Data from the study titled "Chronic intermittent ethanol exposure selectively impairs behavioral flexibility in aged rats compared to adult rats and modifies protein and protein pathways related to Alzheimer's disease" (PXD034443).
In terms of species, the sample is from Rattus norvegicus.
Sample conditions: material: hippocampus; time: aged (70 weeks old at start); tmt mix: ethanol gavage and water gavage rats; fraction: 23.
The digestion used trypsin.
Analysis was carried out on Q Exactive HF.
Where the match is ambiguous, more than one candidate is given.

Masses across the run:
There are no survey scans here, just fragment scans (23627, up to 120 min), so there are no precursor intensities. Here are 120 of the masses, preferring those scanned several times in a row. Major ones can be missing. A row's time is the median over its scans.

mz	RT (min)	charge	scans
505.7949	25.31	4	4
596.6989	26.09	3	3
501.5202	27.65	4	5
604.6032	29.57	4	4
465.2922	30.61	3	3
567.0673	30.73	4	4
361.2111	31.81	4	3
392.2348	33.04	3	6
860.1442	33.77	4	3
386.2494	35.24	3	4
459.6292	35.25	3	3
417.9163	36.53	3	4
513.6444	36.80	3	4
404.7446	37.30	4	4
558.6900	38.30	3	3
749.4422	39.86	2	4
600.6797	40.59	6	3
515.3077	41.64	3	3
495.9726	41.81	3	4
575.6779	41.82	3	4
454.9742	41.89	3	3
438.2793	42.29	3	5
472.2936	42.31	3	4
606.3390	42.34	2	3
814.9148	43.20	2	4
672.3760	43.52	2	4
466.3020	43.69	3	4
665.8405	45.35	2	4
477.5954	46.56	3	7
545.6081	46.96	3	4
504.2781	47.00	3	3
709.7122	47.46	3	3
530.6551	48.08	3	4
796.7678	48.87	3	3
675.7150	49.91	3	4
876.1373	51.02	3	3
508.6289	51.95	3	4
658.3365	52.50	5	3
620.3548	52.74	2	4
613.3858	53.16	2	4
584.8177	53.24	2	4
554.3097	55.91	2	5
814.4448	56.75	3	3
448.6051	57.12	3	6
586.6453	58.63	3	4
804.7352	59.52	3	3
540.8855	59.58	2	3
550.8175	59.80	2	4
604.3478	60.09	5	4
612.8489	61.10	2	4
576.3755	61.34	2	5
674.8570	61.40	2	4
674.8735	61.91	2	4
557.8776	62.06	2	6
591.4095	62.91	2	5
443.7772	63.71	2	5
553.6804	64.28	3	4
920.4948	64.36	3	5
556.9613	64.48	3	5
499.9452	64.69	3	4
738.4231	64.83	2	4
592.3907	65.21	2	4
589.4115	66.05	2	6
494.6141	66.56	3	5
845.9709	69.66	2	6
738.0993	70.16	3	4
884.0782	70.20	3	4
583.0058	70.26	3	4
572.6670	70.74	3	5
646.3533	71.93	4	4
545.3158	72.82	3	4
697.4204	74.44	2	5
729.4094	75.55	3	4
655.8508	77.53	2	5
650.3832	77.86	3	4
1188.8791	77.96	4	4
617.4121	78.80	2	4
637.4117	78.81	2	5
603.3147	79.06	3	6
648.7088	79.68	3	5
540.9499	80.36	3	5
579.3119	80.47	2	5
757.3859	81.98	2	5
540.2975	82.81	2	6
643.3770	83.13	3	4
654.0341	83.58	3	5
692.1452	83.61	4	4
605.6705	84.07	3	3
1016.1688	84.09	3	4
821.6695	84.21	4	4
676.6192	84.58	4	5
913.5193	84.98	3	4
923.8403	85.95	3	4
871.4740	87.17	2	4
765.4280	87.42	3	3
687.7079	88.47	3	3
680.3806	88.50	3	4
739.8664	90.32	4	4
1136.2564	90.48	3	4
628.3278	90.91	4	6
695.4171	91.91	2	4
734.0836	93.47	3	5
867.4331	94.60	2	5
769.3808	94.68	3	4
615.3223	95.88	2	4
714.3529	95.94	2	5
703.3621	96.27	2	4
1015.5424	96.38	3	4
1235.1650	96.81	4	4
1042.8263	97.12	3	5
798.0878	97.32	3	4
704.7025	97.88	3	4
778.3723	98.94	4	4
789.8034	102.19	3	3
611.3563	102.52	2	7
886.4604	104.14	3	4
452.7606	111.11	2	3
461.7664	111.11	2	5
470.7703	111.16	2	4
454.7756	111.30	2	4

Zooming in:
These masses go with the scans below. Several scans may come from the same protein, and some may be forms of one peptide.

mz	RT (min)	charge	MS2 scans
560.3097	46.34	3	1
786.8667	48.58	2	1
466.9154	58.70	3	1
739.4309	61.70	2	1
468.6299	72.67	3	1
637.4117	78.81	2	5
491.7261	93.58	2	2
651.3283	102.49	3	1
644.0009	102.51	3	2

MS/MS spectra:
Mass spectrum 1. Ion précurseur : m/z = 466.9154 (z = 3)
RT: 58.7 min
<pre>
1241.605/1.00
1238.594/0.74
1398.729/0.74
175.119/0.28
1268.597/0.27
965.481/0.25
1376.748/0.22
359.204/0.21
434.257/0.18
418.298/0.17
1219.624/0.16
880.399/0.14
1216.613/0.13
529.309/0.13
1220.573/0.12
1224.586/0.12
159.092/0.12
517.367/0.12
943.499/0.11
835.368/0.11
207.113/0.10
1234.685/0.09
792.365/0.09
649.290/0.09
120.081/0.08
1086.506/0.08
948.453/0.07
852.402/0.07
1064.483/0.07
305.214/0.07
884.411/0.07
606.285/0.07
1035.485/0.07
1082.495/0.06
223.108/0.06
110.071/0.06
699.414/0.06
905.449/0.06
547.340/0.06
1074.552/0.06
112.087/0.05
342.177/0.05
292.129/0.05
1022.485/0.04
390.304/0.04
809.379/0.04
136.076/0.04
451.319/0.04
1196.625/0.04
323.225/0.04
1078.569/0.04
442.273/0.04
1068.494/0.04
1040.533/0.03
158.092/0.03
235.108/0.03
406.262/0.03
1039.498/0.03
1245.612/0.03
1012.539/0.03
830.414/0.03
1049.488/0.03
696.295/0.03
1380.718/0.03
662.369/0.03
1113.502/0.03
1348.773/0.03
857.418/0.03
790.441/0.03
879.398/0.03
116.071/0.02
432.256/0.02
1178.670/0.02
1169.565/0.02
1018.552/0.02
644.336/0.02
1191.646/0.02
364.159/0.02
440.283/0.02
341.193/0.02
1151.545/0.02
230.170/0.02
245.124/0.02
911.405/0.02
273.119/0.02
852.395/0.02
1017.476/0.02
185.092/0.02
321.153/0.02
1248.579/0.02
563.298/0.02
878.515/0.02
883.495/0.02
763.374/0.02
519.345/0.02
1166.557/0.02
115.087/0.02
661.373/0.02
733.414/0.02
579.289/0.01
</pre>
Fragment matches: 1398.729 = precursor; 175.119 = y1; 965.481 = y8; 359.204 = y3; 434.257 = b1; 159.092 = imm(W); 835.368 = y7-NH3; 649.290 = y6-NH3; 948.453 = y8-NH3; 305.214 = intact tag; 547.340 = b2; 112.087 = imm(R-NH3); 342.177 = y3-NH3; 1040.533 = b6; 158.092 = y1-NH3; 406.262 = a1; 1012.539 = a6; 790.441 = b4; 341.193 = y3-H2O; 245.124 = y2-NH3; 852.395 = y7; 519.345 = a2; 733.414 = b3
Best match: (+304.21)-EIWGVEPSR plus a sodium ion in place of a proton (+21.982 Da), site not determined [high, 90%]
Source protein: a variant or close relative of Glycogen phosphorylase, brain form (Pygb, P53534)

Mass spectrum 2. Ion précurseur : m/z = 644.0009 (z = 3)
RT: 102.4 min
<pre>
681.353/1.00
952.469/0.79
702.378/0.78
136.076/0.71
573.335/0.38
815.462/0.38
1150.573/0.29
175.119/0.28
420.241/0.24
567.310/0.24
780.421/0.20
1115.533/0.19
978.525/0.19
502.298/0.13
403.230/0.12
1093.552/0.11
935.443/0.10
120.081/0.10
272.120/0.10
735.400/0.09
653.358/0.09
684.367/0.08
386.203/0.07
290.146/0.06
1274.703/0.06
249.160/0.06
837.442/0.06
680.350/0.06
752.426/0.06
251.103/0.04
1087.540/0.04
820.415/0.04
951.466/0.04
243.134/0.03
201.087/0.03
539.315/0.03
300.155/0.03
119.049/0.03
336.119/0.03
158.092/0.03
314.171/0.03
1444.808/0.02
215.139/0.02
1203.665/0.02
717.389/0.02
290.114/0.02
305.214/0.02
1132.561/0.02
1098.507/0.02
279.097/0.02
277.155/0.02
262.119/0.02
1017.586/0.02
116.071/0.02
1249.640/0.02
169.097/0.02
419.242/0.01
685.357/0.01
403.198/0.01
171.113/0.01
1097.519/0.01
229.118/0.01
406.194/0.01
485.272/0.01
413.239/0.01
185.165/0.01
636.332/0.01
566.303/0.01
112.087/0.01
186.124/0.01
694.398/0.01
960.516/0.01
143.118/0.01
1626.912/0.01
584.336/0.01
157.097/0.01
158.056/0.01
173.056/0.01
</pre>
Fragment matches: 681.353 = b3; 952.469 = b6; 702.378 = y6; 136.076 = imm(Y); 573.335 = y5; 815.462 = y7; 1150.573 = y10; 175.119 = y1; 420.241 = b1; 567.310 = b2; 780.421 = b4; 1115.533 = b7; 978.525 = y8; 502.298 = y4; 403.230 = y3; 1093.552 = y9; 935.443 = b6-NH3; 120.081 = imm(F); 653.358 = a3; 684.367 = y6-H2O; 386.203 = y3-NH3; 290.146 = y2; 249.160 = YI-CO internal; 837.442 = b5; 752.426 = a4; 251.103 = DY-CO internal; 1087.540 = a7; 820.415 = b5-NH3; 243.134 = IE internal; 201.087 = EA internal; 539.315 = a2; 300.155 = EAV internal; 336.119 = GDY internal; 158.092 = y1-NH3; 314.171 = IEA internal; 215.139 = IE-CO internal; 305.214 = intact tag; 1132.561 = y10-H2O; 1098.507 = b7-NH3; 279.097 = DY internal; 277.155 = YI internal; 262.119 = FN internal; 1249.640 = y11; 685.357 = y6-NH3; 171.113 = AV internal; 1097.519 = b7-H2O; 229.118 = LD internal; 406.194 = YIE internal; 485.272 = y4-NH3; 413.239 = IEAV internal; 112.087 = imm(R-NH3); 960.516 = y8-H2O; 143.118 = AV-CO internal; 157.097 = VG internal; 173.056 = GD internal
Best match: (+304.21)-DFNVGDYIEAVLDR [very high, 99%]
Source protein: Glycogen phosphorylase, brain form (Pygb, P53534)

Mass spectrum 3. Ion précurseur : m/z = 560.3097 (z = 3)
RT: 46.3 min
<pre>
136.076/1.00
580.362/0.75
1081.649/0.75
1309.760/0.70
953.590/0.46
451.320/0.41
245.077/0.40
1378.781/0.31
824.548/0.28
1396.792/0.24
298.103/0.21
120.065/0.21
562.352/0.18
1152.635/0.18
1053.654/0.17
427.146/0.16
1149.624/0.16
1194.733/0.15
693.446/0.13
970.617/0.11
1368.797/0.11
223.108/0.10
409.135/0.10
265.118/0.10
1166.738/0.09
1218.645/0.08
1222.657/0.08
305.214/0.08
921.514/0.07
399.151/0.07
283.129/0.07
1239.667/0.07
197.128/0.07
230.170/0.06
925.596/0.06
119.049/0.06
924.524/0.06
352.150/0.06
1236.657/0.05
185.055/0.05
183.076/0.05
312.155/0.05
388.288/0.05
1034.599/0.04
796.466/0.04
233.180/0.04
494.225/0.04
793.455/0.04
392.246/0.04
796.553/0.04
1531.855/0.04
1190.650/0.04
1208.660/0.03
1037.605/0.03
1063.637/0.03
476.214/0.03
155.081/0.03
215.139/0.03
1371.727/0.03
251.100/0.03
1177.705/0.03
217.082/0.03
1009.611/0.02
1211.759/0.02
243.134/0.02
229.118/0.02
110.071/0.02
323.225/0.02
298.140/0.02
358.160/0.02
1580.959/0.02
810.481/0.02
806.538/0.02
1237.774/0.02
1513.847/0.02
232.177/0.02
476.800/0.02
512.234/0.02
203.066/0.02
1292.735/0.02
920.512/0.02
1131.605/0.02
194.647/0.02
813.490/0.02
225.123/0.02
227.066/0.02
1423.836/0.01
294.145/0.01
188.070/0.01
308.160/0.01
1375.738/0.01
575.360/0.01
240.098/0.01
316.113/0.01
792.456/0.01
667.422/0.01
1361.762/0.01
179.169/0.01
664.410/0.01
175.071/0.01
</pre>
Fragment matches: no assignments
Best match: no confident match

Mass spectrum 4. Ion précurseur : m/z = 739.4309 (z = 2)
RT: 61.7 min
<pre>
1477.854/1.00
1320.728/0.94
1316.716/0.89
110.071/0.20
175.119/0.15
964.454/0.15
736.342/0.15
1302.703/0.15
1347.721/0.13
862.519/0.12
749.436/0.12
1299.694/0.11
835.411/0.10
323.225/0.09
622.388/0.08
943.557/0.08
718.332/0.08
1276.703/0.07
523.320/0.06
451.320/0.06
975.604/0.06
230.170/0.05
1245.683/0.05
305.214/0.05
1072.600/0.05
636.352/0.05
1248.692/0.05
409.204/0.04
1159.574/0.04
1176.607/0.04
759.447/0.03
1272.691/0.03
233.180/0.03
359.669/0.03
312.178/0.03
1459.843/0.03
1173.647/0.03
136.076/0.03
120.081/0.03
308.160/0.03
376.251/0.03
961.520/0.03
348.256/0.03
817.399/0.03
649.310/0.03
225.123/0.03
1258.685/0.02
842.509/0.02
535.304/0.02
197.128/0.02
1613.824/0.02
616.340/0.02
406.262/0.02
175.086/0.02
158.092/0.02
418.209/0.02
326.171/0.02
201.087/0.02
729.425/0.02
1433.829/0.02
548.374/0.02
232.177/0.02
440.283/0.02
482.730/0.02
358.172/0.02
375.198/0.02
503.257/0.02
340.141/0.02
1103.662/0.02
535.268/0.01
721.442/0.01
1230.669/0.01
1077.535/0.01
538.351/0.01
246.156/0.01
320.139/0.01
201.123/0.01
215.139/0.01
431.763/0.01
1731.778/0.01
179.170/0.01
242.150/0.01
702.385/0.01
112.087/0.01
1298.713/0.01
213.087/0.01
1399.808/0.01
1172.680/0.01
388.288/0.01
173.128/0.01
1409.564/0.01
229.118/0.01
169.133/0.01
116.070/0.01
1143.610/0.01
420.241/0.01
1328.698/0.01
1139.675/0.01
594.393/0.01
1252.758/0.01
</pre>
Fragment matches: 1477.854 = precursor; 175.119 = y1; 862.519 = b5; 749.436 = b4; 943.557 = y8; 975.604 = b6; 305.214 = intact tag; 1072.600 = y9; 636.352 = b3; 842.509 = y7; 535.304 = b2; 616.340 = y5; 406.262 = b1; 158.092 = y1-NH3; 729.425 = y6; 358.172 = y3-NH3; 375.198 = y3; 503.257 = y4; 1103.662 = b7; 721.442 = a4; 112.087 = imm(R-NH3)
Best match: (+304.21)-TETLLLQAER [high, 90%]
Source protein: NELL2-interacting cell ontogeny regulator 1 (RGD1560394_predicted, A6IK45)

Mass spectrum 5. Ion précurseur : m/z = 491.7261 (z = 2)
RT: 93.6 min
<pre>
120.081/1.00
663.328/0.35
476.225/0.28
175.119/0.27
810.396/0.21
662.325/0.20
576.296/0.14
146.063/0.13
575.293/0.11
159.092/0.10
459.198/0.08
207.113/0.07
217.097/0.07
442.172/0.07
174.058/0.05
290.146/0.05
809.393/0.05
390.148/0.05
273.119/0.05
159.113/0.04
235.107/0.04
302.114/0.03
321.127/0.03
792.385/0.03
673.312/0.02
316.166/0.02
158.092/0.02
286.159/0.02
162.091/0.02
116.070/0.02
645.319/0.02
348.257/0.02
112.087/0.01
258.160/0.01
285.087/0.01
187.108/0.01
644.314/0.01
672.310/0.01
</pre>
Fragment matches: 120.081 = imm(F); 476.225 = y3; 175.119 = y1; 662.325 = y5; 146.063 = a1; 575.293 = y4; 159.092 = imm(W); 459.198 = y3-NH3; 207.113 = FS-CO internal; 217.097 = FS-H2O internal; 174.058 = b1; 290.146 = y2; 809.393 = y6; 390.148 = b3-H2O; 273.119 = y2-NH3; 159.113 = SV-CO internal; 235.107 = FS internal; 302.114 = WD internal; 321.127 = b2; 158.092 = y1-NH3; 112.087 = imm(R-NH3); 187.108 = SV internal; 644.314 = y5-H2O
Best match: (+42.01)-MFSVWDR [very high, 99%]
Source protein: CKLF-like MARVEL transmembrane domain containing 5 (Cmtm5, D3ZQ46)

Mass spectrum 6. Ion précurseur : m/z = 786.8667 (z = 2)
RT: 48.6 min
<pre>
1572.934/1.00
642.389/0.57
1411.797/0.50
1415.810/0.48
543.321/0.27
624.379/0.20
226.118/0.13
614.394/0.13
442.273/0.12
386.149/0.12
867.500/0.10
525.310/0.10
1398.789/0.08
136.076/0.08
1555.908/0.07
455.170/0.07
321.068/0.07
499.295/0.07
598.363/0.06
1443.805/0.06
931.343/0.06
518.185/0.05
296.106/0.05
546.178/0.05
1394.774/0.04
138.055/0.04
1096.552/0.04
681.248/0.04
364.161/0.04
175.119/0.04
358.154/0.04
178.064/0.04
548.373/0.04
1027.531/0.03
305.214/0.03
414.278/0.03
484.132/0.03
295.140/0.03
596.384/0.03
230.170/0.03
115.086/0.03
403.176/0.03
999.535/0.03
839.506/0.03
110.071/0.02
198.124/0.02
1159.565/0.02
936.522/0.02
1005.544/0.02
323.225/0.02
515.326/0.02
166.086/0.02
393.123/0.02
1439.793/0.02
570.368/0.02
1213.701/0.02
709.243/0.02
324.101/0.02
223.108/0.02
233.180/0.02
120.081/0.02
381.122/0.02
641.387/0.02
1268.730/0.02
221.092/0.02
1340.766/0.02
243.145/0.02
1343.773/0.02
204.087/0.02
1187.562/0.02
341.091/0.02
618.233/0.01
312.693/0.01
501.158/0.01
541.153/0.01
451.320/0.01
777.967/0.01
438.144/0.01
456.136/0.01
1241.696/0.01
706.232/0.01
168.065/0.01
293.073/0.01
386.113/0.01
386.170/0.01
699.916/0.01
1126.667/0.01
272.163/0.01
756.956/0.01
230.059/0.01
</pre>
Fragment matches: 642.389 = b3; 543.321 = b2; 624.379 = b3-H2O; 614.394 = a3; 442.273 = b1; 386.149 = PQC(+57.02) internal; 867.500 = b5; 525.310 = b2-H2O; 136.076 = imm(Y); 931.343 = y7; 546.178 = PQC(+57.02)C(+57.02) internal; 1027.531 = b6; 305.214 = intact tag; 414.278 = a1; 484.132 = C(+57.02)C(+57.02)Y internal; 999.535 = a6; 839.506 = a5; 110.071 = imm(H); 1159.565 = a7; 515.326 = a2; 166.086 = y1; 709.243 = PQC(+57.02)C(+57.02)Y internal; 223.108 = y2; 120.081 = imm(F); 381.122 = C(+57.02)YG internal; 1187.562 = b7; 541.153 = C(+57.02)C(+57.02)YG internal; 706.232 = y5; 386.170 = y3
Best match: (+304.21)-HTVPQC(+57.02)C(+57.02)YGF [very high, 99%]
Source protein: Glutamate receptor ionotropic, NMDA 1 (Grin1, P35439)

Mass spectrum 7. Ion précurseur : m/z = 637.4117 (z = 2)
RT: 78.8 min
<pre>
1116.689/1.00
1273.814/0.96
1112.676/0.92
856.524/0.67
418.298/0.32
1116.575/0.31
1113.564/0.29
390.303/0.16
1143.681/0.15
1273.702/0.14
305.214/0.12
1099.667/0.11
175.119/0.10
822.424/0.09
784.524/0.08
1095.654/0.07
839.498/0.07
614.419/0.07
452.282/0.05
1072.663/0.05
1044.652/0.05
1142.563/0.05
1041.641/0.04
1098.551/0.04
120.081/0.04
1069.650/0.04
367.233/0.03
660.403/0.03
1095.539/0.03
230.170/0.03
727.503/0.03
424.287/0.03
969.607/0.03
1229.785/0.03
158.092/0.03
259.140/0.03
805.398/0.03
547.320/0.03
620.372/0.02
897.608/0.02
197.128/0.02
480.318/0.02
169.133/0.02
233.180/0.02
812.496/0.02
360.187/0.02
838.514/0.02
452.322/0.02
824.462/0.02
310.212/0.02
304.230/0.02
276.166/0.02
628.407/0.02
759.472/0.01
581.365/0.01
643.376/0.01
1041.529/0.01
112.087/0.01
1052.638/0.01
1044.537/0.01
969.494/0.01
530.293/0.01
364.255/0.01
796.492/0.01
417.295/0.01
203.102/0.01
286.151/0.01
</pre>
Fragment matches: 1273.814 = precursor; 856.524 = y8; 418.298 = b1; 390.303 = a1; 305.214 = intact tag; 175.119 = y1; 784.524 = b5; 839.498 = y8-NH3; 614.419 = b3; 367.233 = PVLG internal; 660.403 = y6; 727.503 = b4; 158.092 = y1-NH3; 259.140 = y2-NH3; 547.320 = y5; 897.608 = b6; 480.318 = PVLGL internal; 360.187 = y3-NH3; 838.514 = y8-H2O; 310.212 = PVL internal; 276.166 = y2; 628.407 = precursor-H2O++; 759.472 = y7; 581.365 = PVLGLT internal; 643.376 = y6-NH3; 112.087 = imm(R-NH3); 530.293 = y5-NH3
Best match: (+304.21)-IPVLGLTTR [very high, 99%]
Source protein: Glutamate receptor ionotropic, NMDA 1 (Grin1, P35439)

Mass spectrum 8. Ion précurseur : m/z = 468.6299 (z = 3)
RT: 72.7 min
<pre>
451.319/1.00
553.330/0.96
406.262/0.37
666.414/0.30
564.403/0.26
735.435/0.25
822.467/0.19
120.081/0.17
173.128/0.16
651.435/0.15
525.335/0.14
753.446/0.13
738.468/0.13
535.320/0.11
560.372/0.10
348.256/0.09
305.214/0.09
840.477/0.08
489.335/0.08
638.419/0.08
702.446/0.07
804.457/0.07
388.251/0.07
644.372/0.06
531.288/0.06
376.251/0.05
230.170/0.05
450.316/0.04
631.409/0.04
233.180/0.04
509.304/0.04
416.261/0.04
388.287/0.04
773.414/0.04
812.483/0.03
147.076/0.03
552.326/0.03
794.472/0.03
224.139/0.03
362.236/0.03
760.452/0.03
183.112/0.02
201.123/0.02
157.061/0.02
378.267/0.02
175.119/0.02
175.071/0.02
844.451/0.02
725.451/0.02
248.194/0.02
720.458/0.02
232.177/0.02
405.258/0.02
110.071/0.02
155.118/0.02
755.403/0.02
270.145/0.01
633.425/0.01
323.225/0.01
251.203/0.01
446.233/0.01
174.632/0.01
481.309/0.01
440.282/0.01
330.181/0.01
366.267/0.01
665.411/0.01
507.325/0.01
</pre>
Fragment matches: 451.319 = y1; 553.330 = b2; 406.262 = b1; 666.414 = b3; 564.403 = y2; 735.435 = b4-H2O; 822.467 = b5-H2O; 120.081 = imm(F); 173.128 = LS-CO internal; 651.435 = y3; 525.335 = a2; 753.446 = b4; 738.468 = y4; 535.320 = b2-H2O; 305.214 = intact tag; 840.477 = b5; 638.419 = a3; 812.483 = a5; 147.076 = SS-CO internal; 183.112 = LS-H2O internal; 201.123 = LS internal; 157.061 = SS-H2O internal; 378.267 = a1; 175.071 = SS internal; 725.451 = a4; 720.458 = y4-H2O; 633.425 = y3-H2O
Best match: (+304.21)-TFLSSLK(+304.21) [very high, 99%]
Source protein: CKLF-like MARVEL transmembrane domain containing 5 (Cmtm5, D3ZQ46)

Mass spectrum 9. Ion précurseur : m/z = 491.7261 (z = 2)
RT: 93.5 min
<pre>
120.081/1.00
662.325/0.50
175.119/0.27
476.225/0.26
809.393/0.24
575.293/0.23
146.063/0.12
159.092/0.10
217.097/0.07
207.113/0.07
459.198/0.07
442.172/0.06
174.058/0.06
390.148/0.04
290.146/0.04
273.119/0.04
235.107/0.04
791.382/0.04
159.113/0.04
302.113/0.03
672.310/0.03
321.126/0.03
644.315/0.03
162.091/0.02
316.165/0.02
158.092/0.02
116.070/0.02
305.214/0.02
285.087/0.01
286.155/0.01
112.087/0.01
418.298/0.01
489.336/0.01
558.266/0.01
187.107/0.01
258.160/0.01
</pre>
The same precursor as scan 5 and at about the same time. Shared peaks include that scan's b1, b2, y1, y2, y3, y4, y5 and y6.
Fragment matches: 120.081 = imm(F); 662.325 = y5; 175.119 = y1; 476.225 = y3; 809.393 = y6; 575.293 = y4; 146.063 = a1; 159.092 = imm(W); 217.097 = FS-H2O internal; 207.113 = FS-CO internal; 459.198 = y3-NH3; 174.058 = b1; 390.148 = b3-H2O; 290.146 = y2; 273.119 = y2-NH3; 235.107 = FS internal; 791.382 = y6-H2O; 159.113 = SV-CO internal; 302.113 = WD internal; 321.126 = b2; 644.315 = y5-H2O; 158.092 = y1-NH3; 286.155 = VW internal; 112.087 = imm(R-NH3); 558.266 = y4-NH3; 187.107 = SV internal; 258.160 = VW-CO internal
Best match: (+42.01)-MFSVWDR [very high, 99%]
Source protein: CKLF-like MARVEL transmembrane domain containing 5 (Cmtm5, D3ZQ46)

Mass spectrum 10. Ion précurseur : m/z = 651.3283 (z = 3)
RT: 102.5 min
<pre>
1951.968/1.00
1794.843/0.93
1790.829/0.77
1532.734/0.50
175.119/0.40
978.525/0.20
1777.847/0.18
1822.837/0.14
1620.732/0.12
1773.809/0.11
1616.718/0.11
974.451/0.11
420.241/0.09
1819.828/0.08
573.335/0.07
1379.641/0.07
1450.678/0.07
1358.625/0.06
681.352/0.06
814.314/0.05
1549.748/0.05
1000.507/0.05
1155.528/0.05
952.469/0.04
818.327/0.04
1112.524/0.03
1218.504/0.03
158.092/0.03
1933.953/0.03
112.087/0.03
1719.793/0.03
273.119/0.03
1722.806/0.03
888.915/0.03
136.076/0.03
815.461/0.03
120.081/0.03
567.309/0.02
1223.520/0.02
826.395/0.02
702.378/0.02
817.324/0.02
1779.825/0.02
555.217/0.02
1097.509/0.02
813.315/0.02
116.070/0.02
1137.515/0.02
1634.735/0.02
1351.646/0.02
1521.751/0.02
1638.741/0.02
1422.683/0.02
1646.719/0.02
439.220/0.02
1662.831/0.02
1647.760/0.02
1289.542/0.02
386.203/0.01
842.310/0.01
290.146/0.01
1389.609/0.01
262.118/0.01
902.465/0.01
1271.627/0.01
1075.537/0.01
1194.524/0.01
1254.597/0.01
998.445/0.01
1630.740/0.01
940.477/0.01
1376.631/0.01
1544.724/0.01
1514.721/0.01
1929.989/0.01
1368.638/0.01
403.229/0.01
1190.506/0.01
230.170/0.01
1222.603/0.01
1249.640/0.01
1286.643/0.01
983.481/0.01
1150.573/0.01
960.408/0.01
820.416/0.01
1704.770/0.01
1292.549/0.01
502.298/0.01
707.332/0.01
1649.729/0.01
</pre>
Relative to scan 2, this peptide measures about 21.98 Da heavier. Shared peaks include that scan's y1, y2, y3, y4, y5, y6, y7 and y8. Shifted by that mass: that scan's b6 to 974.451, b7 to 1137.515, y11 to 1271.627.
Fragment matches: 1951.968 = precursor; 1532.734 = y13; 175.119 = y1; 978.525 = y8; 1777.847 = b13; 974.451 = b6; 420.241 = b1; 573.335 = y5; 1379.641 = b9; 1450.678 = b10; 681.352 = b3; 1549.748 = b11; 1155.528 = y10-NH3; 158.092 = y1-NH3; 112.087 = imm(R-NH3); 273.119 = y2-NH3; 136.076 = imm(Y); 815.461 = y7; 120.081 = imm(F); 567.309 = b2; 702.378 = y6; 1137.515 = b7; 1351.646 = a9; 1521.751 = a11; 1422.683 = a10; 1662.831 = b12; 386.203 = y3-NH3; 290.146 = y2; 1271.627 = y11; 1254.597 = y11-NH3; 1514.721 = y13-H2O; 1368.638 = y12-NH3; 403.229 = y3; 820.416 = b5-NH3; 502.298 = y4
Best match: (+304.21)-DFNVGDYIEAVLDR and a sodium ion in place of a proton (+21.982 Da), position not fixed by the fragments [high, 90%]
Source protein: Glycogen phosphorylase, brain form (Pygb, P53534)

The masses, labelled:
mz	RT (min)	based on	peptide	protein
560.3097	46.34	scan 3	unassigned	-
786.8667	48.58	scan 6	(+304.21)-HTVPQC(+57.02)C(+57.02)YGF	Grin1
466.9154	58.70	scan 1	(+304.21)-EIWGVEPSR plus a sodium ion in place of a proton (+21.982 Da), site not determined	a variant or close relative of Pygb
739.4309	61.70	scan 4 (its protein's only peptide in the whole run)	(+304.21)-TETLLLQAER	NELL2-interacting cell ontogeny regulator 1 (A6IK45) (rests on one peptide)
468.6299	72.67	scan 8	(+304.21)-TFLSSLK(+304.21)	Cmtm5
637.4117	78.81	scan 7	(+304.21)-IPVLGLTTR	Grin1
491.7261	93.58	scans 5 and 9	(+42.01)-MFSVWDR	Cmtm5
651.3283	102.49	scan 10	(+304.21)-DFNVGDYIEAVLDR plus a sodium ion in place of a proton (+21.982 Da), site not determined	Pygb
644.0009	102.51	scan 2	(+304.21)-DFNVGDYIEAVLDR	Pygb

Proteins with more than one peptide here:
- Scans 1, 2 and 10: 2 peptides of Glycogen phosphorylase, brain form (Pygb, P53534) or of its close relatives.
- Scans 5, 8 and 9: 2 peptides of CKLF-like MARVEL transmembrane domain containing 5 (Cmtm5, D3ZQ46). These scans cover residues 1-7 and 28-34 of its 213 residues.
- Scans 6 and 7: 2 peptides of Glutamate receptor ionotropic, NMDA 1 (Grin1, P35439). These scans cover residues 116-124 and 449-458 of its 938 residues.